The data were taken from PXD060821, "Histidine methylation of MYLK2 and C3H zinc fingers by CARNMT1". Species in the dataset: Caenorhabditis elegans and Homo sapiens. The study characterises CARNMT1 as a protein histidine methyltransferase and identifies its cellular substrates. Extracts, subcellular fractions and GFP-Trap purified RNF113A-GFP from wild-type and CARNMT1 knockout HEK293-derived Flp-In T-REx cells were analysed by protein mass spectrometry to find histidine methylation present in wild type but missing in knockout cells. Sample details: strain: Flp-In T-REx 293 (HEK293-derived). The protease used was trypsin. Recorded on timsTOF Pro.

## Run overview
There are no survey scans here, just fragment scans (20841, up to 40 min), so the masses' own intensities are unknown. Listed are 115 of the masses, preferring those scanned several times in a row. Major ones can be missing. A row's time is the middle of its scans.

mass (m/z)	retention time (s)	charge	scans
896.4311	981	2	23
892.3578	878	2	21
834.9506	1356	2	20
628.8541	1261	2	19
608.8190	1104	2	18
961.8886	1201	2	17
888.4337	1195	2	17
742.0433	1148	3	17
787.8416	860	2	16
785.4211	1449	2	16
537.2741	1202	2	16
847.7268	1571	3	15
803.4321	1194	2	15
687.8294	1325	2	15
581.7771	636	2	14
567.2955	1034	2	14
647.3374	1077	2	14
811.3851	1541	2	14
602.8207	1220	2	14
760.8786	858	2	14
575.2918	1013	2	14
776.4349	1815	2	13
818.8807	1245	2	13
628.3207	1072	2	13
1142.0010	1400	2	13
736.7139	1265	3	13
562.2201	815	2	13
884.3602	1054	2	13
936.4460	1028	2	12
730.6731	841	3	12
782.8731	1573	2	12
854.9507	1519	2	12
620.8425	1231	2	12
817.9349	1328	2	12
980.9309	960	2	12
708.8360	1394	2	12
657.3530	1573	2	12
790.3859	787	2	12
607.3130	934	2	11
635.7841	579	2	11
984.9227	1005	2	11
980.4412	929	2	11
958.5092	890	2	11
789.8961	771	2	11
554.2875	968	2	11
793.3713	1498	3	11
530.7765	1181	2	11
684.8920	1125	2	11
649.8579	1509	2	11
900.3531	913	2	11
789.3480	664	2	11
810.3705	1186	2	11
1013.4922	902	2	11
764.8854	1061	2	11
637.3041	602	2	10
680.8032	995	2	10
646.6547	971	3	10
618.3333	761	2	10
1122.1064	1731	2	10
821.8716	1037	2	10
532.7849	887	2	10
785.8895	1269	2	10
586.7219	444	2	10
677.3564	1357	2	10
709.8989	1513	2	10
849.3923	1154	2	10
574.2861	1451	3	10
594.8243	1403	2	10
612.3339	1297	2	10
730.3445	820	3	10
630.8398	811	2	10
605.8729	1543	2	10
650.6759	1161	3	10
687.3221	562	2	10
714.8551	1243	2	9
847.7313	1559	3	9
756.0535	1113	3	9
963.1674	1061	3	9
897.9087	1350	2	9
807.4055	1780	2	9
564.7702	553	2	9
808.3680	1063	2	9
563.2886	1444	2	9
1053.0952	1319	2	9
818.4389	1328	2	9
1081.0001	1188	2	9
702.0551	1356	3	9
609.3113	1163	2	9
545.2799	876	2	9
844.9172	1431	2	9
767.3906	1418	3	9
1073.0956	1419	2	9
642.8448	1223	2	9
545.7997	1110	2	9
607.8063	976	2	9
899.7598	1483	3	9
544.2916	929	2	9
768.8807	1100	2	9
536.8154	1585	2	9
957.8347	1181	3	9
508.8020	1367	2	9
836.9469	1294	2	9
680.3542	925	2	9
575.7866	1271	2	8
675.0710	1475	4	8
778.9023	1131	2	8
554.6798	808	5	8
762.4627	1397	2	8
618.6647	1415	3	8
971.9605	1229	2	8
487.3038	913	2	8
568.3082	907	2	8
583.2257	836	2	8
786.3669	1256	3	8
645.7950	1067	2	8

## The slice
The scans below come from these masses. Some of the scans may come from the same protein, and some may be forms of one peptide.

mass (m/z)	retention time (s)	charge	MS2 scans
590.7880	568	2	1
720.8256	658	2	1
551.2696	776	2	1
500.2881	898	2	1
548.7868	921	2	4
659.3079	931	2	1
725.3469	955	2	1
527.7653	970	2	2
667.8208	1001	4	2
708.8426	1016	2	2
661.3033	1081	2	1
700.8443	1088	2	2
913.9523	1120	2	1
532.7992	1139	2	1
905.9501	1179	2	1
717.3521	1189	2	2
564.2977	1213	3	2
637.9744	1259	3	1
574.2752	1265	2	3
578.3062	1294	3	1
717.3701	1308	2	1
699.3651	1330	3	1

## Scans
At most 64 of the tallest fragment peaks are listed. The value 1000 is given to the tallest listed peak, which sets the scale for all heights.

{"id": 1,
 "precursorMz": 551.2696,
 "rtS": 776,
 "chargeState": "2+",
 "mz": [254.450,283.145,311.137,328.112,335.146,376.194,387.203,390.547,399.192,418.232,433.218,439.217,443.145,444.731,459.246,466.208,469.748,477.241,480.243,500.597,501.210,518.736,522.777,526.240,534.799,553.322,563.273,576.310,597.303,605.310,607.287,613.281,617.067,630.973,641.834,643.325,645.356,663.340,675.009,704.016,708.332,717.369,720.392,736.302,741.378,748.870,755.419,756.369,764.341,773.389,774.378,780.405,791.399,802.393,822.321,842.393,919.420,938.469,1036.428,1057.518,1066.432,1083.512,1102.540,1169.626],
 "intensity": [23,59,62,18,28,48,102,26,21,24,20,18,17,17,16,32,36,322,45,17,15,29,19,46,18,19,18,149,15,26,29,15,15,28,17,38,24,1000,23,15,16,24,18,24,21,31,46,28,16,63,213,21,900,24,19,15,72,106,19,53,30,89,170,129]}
Peaks accounted for: y3 at 376.194; y4 at 477.241; y5 at 576.310; y6 at 663.340; y7 at 791.399; y8 at 938.469; b2 at 311.137; y7-H2O at 773.389; y7-NH3 at 774.378; y7-H2O^2 at 387.203; b5-H2O at 607.287; b6-H2O at 708.332; a2 at 283.145
Candidate: YFQSVTSNR 99%
Protein: Syntaxin-5 (STX5, Q13190, Homo sapiens)

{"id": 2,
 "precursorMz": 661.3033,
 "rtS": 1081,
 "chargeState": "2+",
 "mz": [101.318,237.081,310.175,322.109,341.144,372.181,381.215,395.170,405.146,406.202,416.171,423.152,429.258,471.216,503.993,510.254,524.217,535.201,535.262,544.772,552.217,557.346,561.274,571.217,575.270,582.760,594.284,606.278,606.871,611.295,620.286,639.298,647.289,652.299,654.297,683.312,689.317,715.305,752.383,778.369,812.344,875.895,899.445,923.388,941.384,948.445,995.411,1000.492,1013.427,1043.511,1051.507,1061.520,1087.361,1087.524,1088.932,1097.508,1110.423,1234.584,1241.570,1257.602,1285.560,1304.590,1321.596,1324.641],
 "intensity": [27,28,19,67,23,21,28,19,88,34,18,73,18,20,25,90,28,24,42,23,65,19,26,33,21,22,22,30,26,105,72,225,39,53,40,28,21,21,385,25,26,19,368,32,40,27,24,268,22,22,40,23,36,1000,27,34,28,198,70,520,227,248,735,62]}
Peaks accounted for: y2 at 310.175; y3 at 381.215; y4 at 510.254; y5 at 639.298; y6 at 752.383; y7 at 899.445; y8 at 1000.492; y9 at 1087.524; y10 at 1234.584; b3 at 322.109; b4 at 423.152; b6 at 683.312; b7 at 812.344; b8 at 941.384; y9-H2O^2 at 535.262; b4-H2O at 405.146; b5-H2O at 552.217; b8-H2O at 923.388; precursor-H2O^2 at 652.299; precursor at 1321.596
Candidate: SM[Oxidation]STFIEEAYK 99%
Protein: Centromere protein Q (CENPQ, Q7L2Z9, Homo sapiens)

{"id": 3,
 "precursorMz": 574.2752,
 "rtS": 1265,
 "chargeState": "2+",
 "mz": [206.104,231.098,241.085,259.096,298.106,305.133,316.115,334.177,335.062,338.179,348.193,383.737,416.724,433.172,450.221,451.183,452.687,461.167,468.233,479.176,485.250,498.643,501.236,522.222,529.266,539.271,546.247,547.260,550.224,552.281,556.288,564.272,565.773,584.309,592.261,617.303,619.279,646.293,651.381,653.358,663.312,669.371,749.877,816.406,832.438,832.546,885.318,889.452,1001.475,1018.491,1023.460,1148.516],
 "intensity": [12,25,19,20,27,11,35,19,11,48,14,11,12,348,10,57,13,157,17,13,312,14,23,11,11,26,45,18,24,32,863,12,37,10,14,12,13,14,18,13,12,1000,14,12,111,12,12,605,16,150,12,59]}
Peaks accounted for: y2 at 338.179; y3 at 485.250; y4 at 556.288; y5 at 669.371; y6 at 832.438; y6^2 at 416.724; y7 at 889.452; y8 at 1018.491; b2 at 259.096; b3 at 316.115; b4 at 479.176; b5 at 592.261; y3-NH3 at 468.233; y4-NH3 at 539.271; y8-NH3 at 1001.475; y8-NH3^2 at 501.236; b2-H2O at 241.085; b3-H2O at 298.106; b4-H2O at 461.167; a2 at 231.098; a4 at 451.183; internal-GYL at 334.177; internal-YLA at 348.193
Candidate: EEGYLAFYR 99%
Protein: Solute carrier family 25 member 33 (SLC25A33, Q9BSK2, Homo sapiens)

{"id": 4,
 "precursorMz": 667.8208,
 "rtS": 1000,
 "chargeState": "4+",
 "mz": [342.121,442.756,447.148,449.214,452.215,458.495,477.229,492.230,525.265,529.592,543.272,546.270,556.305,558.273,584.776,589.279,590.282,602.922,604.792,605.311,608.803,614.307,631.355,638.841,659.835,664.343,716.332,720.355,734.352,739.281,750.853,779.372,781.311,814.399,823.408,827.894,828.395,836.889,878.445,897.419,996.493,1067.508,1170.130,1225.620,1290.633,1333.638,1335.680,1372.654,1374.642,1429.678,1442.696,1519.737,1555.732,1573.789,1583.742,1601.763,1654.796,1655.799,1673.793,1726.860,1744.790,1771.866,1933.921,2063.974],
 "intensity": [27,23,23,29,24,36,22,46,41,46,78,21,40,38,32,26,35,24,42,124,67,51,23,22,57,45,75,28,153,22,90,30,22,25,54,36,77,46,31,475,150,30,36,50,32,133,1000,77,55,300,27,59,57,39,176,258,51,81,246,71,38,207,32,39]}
Peaks accounted for: y4 at 492.230; y5 at 605.311; y6 at 734.352; y7 at 897.419; y7^2 at 449.214; y8 at 996.493; b6 at 631.355; b9^2 at 442.756; b12 at 1225.620; b13 at 1372.654; b14 at 1429.678; b14^3 at 477.229; b15^2 at 750.853; b16 at 1601.763; b17^3 at 558.273; b18 at 1771.866; b20 at 2063.974; y9-H2O^2 at 525.265; b12-NH3^2 at 604.792; b16-H2O at 1583.742; b17-H2O at 1654.796; b17-H2O^2 at 827.894; b17-NH3^2 at 828.395; b17-H2O iso1 at 1655.799
Candidate: STRSAKPVGPEDM[Oxidation]GATAVYELDTEK 99%
Protein: E3 ubiquitin-protein ligase RNF113A (RNF113A, O15541, Homo sapiens)

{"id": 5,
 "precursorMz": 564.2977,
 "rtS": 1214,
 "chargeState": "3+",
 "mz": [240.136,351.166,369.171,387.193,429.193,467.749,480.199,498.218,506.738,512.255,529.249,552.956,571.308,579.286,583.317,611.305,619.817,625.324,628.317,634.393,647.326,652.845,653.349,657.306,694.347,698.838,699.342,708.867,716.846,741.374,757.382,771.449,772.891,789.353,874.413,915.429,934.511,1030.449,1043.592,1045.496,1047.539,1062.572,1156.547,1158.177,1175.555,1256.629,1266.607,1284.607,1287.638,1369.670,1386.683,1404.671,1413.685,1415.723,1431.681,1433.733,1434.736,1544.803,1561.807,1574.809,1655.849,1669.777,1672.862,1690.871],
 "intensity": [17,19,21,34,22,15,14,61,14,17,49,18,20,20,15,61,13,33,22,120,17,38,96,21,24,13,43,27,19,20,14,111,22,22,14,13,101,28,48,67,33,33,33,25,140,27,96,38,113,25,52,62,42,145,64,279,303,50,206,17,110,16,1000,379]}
Peaks accounted for: y5 at 634.393; y6 at 771.449; y7 at 934.511; y8 at 1062.572; y10^2 at 652.845; y11 at 1433.733; y12 at 1561.807; b3 at 387.193; b6 at 757.382; b8^2 at 529.249; b10 at 1284.607; b11 at 1431.681; b12 at 1544.803; b12^2 at 772.891; y11-H2O at 1415.723; y11-NH3^2 at 708.867; b2-H2O at 240.136; b3-H2O at 369.171; b4-H2O at 498.218; b5-H2O at 611.305; b10-H2O at 1266.607; b11-H2O at 1413.685; a10 at 1256.629; precursor at 1690.871; y11 iso1 at 1434.736
Candidate: EKEEIQYHLNFLK 99%
Protein: Centromere protein Q (CENPQ, Q7L2Z9, Homo sapiens)

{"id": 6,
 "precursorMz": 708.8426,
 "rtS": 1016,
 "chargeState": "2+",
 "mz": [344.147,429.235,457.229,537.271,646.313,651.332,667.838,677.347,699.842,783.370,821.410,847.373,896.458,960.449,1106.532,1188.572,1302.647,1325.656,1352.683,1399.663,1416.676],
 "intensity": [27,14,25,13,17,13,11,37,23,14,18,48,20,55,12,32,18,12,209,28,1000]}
Peaks accounted for: y7 at 847.373; y8 at 960.449; y9^2 at 537.271; y10 at 1188.572; y11^2 at 651.332; b3 at 344.147; b4 at 457.229; b7 at 821.410; y6-CH4SO at 646.313; y7-CH4SO at 783.370; y8-CH4SO at 896.458; b10-NH3 at 1106.532; a4 at 429.235; precursor-H2O^2 at 699.842; precursor at 1416.676
Candidate: DLDILHNSSQM[Oxidation]K 99%
Protein: Centromere protein Q (CENPQ, Q7L2Z9, Homo sapiens)

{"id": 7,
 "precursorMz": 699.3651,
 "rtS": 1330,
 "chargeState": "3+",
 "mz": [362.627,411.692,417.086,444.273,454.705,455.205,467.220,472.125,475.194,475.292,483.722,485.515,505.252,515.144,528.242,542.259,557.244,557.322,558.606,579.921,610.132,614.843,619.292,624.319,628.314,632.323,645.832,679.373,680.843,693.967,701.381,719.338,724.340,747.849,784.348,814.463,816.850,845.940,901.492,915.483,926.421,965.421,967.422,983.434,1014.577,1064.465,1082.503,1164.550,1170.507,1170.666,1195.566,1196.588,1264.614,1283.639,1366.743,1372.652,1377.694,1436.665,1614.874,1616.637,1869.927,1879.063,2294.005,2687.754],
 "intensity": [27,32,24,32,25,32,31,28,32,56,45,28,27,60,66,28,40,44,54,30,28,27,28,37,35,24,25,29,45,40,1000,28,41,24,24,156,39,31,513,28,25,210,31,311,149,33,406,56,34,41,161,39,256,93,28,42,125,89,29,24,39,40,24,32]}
Peaks accounted for: y4 at 475.292; y6 at 701.381; y7 at 814.463; y8 at 901.492; y9 at 1014.577; y10^2 at 557.322; y11 at 1170.666; b8 at 926.421; b9 at 983.434; b10 at 1082.503; b11 at 1195.566; b8-H2O^2 at 454.705; b8-NH3^2 at 455.205; b9-H2O at 965.421; b12-H2O at 1264.614; b13-H2O at 1377.694
Candidate: QMHQINSSGVLSLPELSQK 90%
Protein: Centromere protein Q (CENPQ, Q7L2Z9, Homo sapiens)

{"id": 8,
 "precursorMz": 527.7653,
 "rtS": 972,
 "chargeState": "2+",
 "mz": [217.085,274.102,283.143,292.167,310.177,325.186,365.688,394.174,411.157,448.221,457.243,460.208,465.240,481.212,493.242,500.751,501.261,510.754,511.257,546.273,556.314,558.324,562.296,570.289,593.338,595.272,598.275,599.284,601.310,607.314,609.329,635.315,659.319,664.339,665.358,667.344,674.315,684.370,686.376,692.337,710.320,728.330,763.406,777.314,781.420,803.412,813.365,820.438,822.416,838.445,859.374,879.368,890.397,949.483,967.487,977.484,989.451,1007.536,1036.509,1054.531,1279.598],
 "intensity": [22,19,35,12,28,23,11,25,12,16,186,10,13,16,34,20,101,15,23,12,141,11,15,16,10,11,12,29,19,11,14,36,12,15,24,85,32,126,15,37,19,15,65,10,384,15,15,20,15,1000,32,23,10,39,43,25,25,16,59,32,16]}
Peaks accounted for: y2 at 310.177; y3 at 457.243; y4 at 556.314; y5 at 684.370; y6 at 781.420; y7 at 838.445; y8 at 967.487; b2 at 217.085; b3 at 274.102; b6 at 598.275; y2-H2O at 292.167; y5-NH3 at 667.344; y8-H2O at 949.483; b5-H2O at 481.212; b7-NH3 at 728.330; b8-H2O at 890.397; a6 at 570.289; internal-PQV at 325.186; internal-PQVFY at 635.315
Candidate: SEGPQVFYK 99%
Protein: Mitochondrial thiamine pyrophosphate carrier (SLC25A19, Q9HC21, Homo sapiens)

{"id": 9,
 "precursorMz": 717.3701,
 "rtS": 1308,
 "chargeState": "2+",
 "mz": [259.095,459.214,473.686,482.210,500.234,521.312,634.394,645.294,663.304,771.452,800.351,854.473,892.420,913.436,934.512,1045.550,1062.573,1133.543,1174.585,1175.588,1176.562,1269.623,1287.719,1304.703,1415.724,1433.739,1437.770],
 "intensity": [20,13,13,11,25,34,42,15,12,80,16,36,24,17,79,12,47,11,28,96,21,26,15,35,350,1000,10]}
Relative to scan 5, the neutral mass is about 257.15 Da lighter. Recurring here: scan 5's y5, y6, y7 and y8. Moved by the same mass: scan 5's b6 to 500.234 (b4 here).
Peaks accounted for: y4 at 521.312; y5 at 634.394; y6 at 771.452; y7 at 934.512; y8 at 1062.573; y10 at 1304.703; b2 at 259.095; b4 at 500.234; b5 at 663.304; b6 at 800.351; b7 at 913.436; y8-NH3 at 1045.550; b5-H2O at 645.294; b10-H2O at 1269.623; precursor at 1433.739
Candidate: EEIQYHLNFLK 99%
Protein: Centromere protein Q (CENPQ, Q7L2Z9, Homo sapiens)

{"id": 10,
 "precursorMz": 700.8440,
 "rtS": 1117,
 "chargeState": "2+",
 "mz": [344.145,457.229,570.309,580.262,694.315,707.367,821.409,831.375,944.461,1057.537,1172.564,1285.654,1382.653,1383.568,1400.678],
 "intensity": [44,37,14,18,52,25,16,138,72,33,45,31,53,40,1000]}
Against scan 6, this peptide measures about 16.00 Da lighter. The peaks in common include that scan's b3, b4 and b7. Moved by the same mass: scan 6's y7 to 831.375, y8 to 944.461, y10 to 1172.564.
Peaks accounted for: y6 at 694.315; y7 at 831.375; y8 at 944.461; y9 at 1057.537; y10 at 1172.564; y11 at 1285.654; b3 at 344.145; b4 at 457.229; b5 at 570.309; b6 at 707.367; b7 at 821.409; precursor at 1400.678
Candidate: DLDILHNSSQMK 99%
Protein: Centromere protein Q (CENPQ, Q7L2Z9, Homo sapiens)

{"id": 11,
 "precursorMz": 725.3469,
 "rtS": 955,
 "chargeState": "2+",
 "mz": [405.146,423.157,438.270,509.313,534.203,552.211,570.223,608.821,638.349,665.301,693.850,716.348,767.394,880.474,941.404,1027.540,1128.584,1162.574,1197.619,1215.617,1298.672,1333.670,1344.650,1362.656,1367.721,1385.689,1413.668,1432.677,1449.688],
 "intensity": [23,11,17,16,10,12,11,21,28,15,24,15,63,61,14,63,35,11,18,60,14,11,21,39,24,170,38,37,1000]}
Relative to scan 2, this peptide measures about 128.09 Da heavier. The peaks in common include that scan's b4 and b8. Shifted by that mass: that scan's y2 to 438.270 (y3 here), y3 to 509.313 (y4 here), y4 to 638.349 (y5 here), y5 to 767.394 (y6 here), y6 to 880.474 (y7 here).
Peaks accounted for: y3 at 438.270; y4 at 509.313; y5 at 638.349; y6 at 767.394; y7 at 880.474; y8 at 1027.540; y9 at 1128.584; y10 at 1215.617; y11 at 1362.656; b4 at 423.157; b5 at 570.223; b8 at 941.404; y10-H2O at 1197.619; y11-H2O at 1344.650; b4-H2O at 405.146; b5-H2O at 552.211; b6-H2O at 665.301; precursor-H2O^2 at 716.348; precursor at 1449.688
Candidate: SM[Oxidation]STFIEEAYKK 99%
Protein: Centromere protein Q (CENPQ, Q7L2Z9, Homo sapiens)

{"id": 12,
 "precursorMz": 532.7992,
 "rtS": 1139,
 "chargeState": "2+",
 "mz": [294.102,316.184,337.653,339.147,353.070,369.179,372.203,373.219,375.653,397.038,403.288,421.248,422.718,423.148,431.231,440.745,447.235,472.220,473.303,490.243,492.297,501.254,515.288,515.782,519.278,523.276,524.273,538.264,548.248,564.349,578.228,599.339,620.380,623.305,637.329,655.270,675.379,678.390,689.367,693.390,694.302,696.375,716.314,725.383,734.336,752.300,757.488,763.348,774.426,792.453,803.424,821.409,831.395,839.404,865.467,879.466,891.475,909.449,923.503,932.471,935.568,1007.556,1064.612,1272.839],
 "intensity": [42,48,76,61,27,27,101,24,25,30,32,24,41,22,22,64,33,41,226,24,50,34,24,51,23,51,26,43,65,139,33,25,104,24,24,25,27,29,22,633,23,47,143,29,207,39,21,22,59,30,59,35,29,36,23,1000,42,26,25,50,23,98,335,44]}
Peaks accounted for: y4 at 564.349; y5 at 693.390; y6 at 879.466; y7 at 1007.556; b3 at 372.203; b4 at 501.254; y5-H2O at 675.379; y6-H2O^2 at 431.231; internal-EYLI at 519.278
Candidate: GKWEYLIR 90%
Protein: Chromodomain Y-like protein 2 (CDYL2, Q8N8U2, Homo sapiens)

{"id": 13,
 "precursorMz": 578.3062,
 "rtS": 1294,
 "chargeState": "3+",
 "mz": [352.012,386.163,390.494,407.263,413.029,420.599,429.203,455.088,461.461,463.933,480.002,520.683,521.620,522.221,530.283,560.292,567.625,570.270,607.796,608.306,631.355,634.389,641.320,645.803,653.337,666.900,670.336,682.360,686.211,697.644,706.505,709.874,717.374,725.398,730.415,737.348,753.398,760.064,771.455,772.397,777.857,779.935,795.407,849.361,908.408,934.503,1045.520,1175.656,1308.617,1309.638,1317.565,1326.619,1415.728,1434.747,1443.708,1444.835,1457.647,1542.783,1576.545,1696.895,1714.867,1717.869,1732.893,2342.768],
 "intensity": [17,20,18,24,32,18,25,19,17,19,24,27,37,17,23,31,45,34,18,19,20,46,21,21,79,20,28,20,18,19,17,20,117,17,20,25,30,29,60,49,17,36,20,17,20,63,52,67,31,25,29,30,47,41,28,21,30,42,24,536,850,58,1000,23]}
Peaks accounted for: y3 at 407.263; y5 at 634.389; y6 at 771.455; y7 at 934.503; y9 at 1175.656; y11^2 at 717.374; b3 at 429.203; b10 at 1326.619; b11^2 at 737.348; y11-H2O at 1415.728; b10-H2O at 1308.617
Candidate: [Acetyl]-EKEEIQYHLNFLK 35%
Protein: Centromere protein Q (CENPQ, Q7L2Z9, Homo sapiens), if the peptide is right

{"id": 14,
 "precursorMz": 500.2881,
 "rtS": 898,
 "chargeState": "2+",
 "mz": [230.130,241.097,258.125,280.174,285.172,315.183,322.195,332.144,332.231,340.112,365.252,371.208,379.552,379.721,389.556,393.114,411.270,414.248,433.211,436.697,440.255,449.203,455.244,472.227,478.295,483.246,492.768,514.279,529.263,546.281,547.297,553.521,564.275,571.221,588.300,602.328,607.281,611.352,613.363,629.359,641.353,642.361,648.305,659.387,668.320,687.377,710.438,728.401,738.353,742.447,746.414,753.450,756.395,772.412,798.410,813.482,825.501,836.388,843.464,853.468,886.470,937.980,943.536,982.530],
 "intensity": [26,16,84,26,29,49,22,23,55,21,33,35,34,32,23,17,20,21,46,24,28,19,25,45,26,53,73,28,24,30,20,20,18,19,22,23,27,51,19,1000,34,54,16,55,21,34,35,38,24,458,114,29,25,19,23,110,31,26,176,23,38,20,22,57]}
Peaks accounted for: y3 at 332.231; y6 at 629.359; y6^2 at 315.183; y7 at 742.447; y8 at 813.482; b2 at 258.125; b3 at 371.208; b8 at 853.468; y6-H2O at 611.352; a2 at 230.130
Candidate: WAIPAEGKK 98%
Protein: Mitochondrial thiamine pyrophosphate carrier (SLC25A19, Q9HC21, Homo sapiens)

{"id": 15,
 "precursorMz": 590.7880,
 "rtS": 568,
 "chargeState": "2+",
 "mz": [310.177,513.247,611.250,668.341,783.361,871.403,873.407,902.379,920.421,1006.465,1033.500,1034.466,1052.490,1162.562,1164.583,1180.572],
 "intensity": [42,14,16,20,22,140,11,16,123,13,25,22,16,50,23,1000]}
Peaks accounted for: y2 at 310.177; y5 at 668.341; y6 at 783.361; y7 at 920.421; y8 at 1033.500; b4 at 513.247; b7 at 871.403; b8 at 1034.466; precursor at 1180.572
Candidate: FLHDRSDYK 99%
Protein: E3 ubiquitin-protein ligase RNF113A (RNF113A, O15541, Homo sapiens) (or a close relative)

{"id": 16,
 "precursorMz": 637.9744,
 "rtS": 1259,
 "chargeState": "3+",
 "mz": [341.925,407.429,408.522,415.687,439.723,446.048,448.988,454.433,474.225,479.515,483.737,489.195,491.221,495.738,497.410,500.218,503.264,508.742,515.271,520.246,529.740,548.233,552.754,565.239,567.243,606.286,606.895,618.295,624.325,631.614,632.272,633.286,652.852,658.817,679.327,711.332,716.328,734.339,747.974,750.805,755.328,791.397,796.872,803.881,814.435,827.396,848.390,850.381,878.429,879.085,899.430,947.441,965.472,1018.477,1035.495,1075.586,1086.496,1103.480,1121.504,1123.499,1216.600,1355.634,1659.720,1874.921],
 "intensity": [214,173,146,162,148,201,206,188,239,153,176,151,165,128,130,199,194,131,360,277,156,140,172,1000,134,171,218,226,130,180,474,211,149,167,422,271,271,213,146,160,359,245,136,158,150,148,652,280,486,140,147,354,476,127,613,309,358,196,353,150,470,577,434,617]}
Peaks accounted for: y4 at 565.239; y6 at 791.397; y7 at 878.429; y7^2 at 439.723; y8 at 965.472; b5 at 633.286; b6 at 734.339; b7 at 848.390; b8 at 947.441; b8^2 at 474.225; b10 at 1121.504; y7-CH4SO at 814.435; b6-H2O at 716.328; b7-H2O^2 at 415.687; b9-H2O^2 at 508.742; b10-H2O at 1103.480; b10-NH3^2 at 552.754; b11-H2O at 1216.600
Candidate: KM[Oxidation]EDLTNVSSLLNM[Oxidation]ER 90%
Protein: Centromere protein Q (CENPQ, Q7L2Z9, Homo sapiens)

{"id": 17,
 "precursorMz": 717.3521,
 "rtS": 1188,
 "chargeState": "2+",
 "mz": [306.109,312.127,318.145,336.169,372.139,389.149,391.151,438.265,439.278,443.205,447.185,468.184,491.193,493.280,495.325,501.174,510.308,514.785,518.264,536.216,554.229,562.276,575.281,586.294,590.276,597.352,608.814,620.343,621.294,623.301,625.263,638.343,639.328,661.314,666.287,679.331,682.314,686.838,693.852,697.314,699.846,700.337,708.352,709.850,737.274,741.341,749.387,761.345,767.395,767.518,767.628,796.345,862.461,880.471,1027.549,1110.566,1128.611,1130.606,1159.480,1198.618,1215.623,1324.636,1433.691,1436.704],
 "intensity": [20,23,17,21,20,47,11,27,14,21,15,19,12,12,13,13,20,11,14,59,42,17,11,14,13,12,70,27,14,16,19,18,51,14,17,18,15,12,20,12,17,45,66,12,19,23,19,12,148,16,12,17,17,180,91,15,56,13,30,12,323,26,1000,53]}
Compared with scan 11, this peptide measures about 15.99 Da lighter. The peaks in common include that scan's y3, y5, y6, y7, y8 and y10. Moved by the same mass: that scan's b5 to 554.229.
Peaks accounted for: y3 at 438.265; y5 at 638.343; y6 at 767.395; y7 at 880.471; y8 at 1027.549; y9 at 1128.611; y10 at 1215.623; b3 at 306.109; b5 at 554.229; b7 at 796.345; b10 at 1159.480; y5-H2O at 620.343; y6-H2O at 749.387; y7-H2O at 862.461; y9-H2O at 1110.566; y10-NH3 at 1198.618; b4-H2O at 389.149; b5-H2O at 536.216; precursor-H2O^2 at 708.352; precursor at 1433.691
Candidate: SMSTFIEEAYKK 99%
Protein: Centromere protein Q (CENPQ, Q7L2Z9, Homo sapiens)

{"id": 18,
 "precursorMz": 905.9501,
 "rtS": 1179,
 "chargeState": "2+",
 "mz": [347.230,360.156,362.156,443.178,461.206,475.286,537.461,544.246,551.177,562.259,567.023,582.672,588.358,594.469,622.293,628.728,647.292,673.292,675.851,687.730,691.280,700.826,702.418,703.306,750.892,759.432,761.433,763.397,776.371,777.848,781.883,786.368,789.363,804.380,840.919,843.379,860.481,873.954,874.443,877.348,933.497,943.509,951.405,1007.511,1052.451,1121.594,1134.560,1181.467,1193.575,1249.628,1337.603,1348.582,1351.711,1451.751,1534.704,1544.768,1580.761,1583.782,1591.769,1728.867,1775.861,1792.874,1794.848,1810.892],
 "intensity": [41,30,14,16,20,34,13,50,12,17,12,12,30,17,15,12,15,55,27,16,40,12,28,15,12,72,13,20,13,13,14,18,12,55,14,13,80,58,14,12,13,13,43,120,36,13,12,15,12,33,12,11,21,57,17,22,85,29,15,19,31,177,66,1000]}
Peaks accounted for: y3 at 347.230; y4 at 475.286; y6 at 702.418; y7 at 759.432; y8 at 860.481; y9 at 1007.511; y11 at 1249.628; y12^2 at 675.851; y13 at 1451.751; y14 at 1580.761; b3 at 360.156; b4 at 461.206; b5 at 562.259; b7 at 804.380; b8 at 951.405; b9 at 1052.451; y14-H2O^2 at 781.883; b5-H2O at 544.246; b6-H2O at 673.292; b7-H2O at 786.368; b14-NH3 at 1534.704; precursor-CH4SO^2 at 873.954; precursor at 1810.892
Candidate: MVETTELM[Oxidation]TGNIQSLK 99%
Protein: Centromere protein Q (CENPQ, Q7L2Z9, Homo sapiens)

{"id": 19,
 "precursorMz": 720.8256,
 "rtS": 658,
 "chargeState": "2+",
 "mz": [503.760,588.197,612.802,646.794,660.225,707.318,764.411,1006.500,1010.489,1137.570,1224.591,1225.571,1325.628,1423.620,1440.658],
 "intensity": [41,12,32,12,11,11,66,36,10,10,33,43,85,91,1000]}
Peaks accounted for: y7 at 764.411; y10 at 1006.500; y10^2 at 503.760; y11 at 1137.570; y12 at 1224.591; y12^2 at 612.802; y13 at 1325.628; b6-H2O at 588.197; b7-NH3 at 660.225; precursor at 1440.658
Candidate: DTSMGNASSGMVRK 90%
Protein: E3 ubiquitin-protein ligase RNF113A (RNF113A, O15541, Homo sapiens)

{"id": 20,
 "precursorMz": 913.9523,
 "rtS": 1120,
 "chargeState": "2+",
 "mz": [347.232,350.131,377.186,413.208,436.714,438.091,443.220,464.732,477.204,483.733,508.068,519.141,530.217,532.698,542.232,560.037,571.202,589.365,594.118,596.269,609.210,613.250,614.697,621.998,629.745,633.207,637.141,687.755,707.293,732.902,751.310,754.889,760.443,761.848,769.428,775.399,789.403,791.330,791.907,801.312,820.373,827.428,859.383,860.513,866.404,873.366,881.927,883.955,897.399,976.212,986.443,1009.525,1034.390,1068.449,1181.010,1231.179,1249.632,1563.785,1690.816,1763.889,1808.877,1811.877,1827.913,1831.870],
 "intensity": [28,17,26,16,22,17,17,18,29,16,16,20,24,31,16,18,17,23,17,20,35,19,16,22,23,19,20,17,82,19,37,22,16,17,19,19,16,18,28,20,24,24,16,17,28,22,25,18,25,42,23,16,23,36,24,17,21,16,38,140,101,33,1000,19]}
Against scan 18, the neutral mass is about 16.00 Da heavier. The peaks in common include scan 18's y3 and y11. Moved by the same mass: that scan's b4 to 477.204, b7 to 820.373, b9 to 1068.449.
Peaks accounted for: y3 at 347.232; y11 at 1249.632; b4 at 477.204; b6 at 707.293; b7 at 820.373; b9 at 1068.449; y14-NH3 at 1563.785
Candidate: M[Oxidation]VETTELM[Oxidation]TGNIQSLK 90%
Protein: Centromere protein Q (CENPQ, Q7L2Z9, Homo sapiens)

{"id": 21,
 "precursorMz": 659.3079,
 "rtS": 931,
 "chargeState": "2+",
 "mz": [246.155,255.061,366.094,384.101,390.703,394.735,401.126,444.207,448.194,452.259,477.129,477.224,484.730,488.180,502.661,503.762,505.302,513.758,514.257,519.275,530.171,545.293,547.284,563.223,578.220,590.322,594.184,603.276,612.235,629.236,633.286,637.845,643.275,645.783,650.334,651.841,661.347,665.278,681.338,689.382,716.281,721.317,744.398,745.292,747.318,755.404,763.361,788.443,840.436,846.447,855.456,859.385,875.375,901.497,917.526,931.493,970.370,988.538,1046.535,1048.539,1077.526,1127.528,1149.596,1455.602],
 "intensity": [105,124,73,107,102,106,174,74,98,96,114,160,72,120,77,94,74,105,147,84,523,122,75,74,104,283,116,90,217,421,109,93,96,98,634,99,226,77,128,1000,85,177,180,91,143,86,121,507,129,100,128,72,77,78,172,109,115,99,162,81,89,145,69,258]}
Peaks accounted for: y4 at 477.224; y5 at 590.322; y6 at 689.382; y7 at 788.443; y7^2 at 394.735; y9 at 1046.535; b3 at 401.126; b4 at 530.171; b5 at 629.236; b2-NH3 at 255.061; b3-NH3 at 384.101; internal-LSEN at 444.207
Candidate: [Acetyl]-DNEEVVLSENK 85%
Protein: Centromere protein Q (CENPQ, Q7L2Z9, Homo sapiens)

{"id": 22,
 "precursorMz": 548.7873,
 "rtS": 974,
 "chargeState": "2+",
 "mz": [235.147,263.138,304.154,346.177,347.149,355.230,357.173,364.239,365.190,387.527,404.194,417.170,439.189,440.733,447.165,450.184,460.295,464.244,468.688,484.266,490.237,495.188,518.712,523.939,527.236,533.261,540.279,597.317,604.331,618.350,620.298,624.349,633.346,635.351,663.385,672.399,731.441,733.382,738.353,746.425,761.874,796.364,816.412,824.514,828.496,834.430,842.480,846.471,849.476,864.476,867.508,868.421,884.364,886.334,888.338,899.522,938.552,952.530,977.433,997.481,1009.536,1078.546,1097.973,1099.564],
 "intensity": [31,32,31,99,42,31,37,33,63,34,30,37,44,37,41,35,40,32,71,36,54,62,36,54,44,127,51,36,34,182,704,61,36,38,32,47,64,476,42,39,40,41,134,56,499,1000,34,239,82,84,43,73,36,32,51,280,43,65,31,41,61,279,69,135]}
Peaks accounted for: y5 at 533.261; y6 at 620.298; y7 at 733.382; y8 at 834.430; b2 at 263.138; y4-NH3 at 417.170; y8-H2O at 816.412; b3-H2O at 346.177
Candidate: VYTLSVSGDR 90%

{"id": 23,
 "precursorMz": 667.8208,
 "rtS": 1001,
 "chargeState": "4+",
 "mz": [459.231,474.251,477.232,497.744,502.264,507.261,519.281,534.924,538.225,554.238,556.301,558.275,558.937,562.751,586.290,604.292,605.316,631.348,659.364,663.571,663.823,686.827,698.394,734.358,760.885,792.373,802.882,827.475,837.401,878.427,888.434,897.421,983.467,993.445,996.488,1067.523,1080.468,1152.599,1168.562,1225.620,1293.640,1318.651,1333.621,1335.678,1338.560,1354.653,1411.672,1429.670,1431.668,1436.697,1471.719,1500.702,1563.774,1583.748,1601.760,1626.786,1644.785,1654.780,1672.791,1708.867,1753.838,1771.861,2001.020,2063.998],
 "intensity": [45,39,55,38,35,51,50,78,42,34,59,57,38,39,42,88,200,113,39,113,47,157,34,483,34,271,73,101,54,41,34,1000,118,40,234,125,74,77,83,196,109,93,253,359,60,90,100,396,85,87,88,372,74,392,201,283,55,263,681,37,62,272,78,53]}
The same precursor as scan 4 and at about the same time. The peaks in common include that scan's b16, b17^3, b18, b20, y5, y6, y7 and y8.
Peaks accounted for: y5 at 605.316; y6 at 734.358; y7 at 897.421; y8 at 996.488; y9 at 1067.523; y10 at 1168.562; b6 at 631.348; b8 at 827.475; b12 at 1225.620; b13^2 at 686.827; b14 at 1429.670; b14^3 at 477.232; b15 at 1500.702; b16 at 1601.760; b17 at 1672.791; b17^3 at 558.275; b18 at 1771.861; b20 at 2063.998; b13-H2O at 1354.653; b14-H2O at 1411.672; b16-H2O at 1583.748; b16-H2O^2 at 792.373; b17-H2O at 1654.780; b18-H2O at 1753.838; precursor-NH3^4 at 663.571; precursor-NH3^4 iso1 at 663.823
Candidate: STRSAKPVGPEDM[Oxidation]GATAVYELDTEK 90%
Protein: E3 ubiquitin-protein ligase RNF113A (RNF113A, O15541, Homo sapiens)

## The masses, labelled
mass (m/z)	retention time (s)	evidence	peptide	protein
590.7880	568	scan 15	FLHDRSDYK	RNF113A (or a close relative)
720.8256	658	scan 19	DTSMGNASSGMVRK	RNF113A
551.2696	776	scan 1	YFQSVTSNR	STX5
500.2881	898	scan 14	WAIPAEGKK	SLC25A19
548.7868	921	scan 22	VYTLSVSGDR	-
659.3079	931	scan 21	[Acetyl]-DNEEVVLSENK	CENPQ
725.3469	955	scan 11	SM[Oxidation]STFIEEAYKK	CENPQ
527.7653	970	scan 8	SEGPQVFYK	SLC25A19
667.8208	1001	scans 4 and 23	STRSAKPVGPEDM[Oxidation]GATAVYELDTEK	RNF113A
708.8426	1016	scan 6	DLDILHNSSQM[Oxidation]K	CENPQ
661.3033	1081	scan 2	SM[Oxidation]STFIEEAYK	CENPQ
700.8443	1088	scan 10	DLDILHNSSQMK	CENPQ
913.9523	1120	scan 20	M[Oxidation]VETTELM[Oxidation]TGNIQSLK	CENPQ
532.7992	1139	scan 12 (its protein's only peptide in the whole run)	GKWEYLIR	CDYL2 (rests on one peptide)
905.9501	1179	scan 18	MVETTELM[Oxidation]TGNIQSLK	CENPQ
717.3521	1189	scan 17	SMSTFIEEAYKK	CENPQ
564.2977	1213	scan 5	EKEEIQYHLNFLK	CENPQ
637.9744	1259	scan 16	KM[Oxidation]EDLTNVSSLLNM[Oxidation]ER	CENPQ
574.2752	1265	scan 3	EEGYLAFYR	SLC25A33
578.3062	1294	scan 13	[Acetyl]-EKEEIQYHLNFLK (only a guess)	CENPQ, if the peptide is right
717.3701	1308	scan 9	EEIQYHLNFLK	CENPQ
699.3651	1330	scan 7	QMHQINSSGVLSLPELSQK	CENPQ

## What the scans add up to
- Scans 2, 5, 6, 7, 9, 10, 11, 16, 17, 18, 20 and 21: 9 peptides of Centromere protein Q (CENPQ, Q7L2Z9, Homo sapiens). These scans cover residues 24-34, 102-114, 130-145, 165-180, 199-217 and 241-264 of its 268 residues. Scan 13 may belong here too.
- Scans 4, 15, 19 and 23: 3 peptides of E3 ubiquitin-protein ligase RNF113A (RNF113A, O15541, Homo sapiens). These scans cover residues 102-126, 167-180 and 219-227 of its 343 residues. 1 of the peptides could also come from a close relative.
- Scans 8 and 14: 2 peptides of Mitochondrial thiamine pyrophosphate carrier (SLC25A19, Q9HC21, Homo sapiens). These scans cover residues 168-176 and 205-213 of its 320 residues.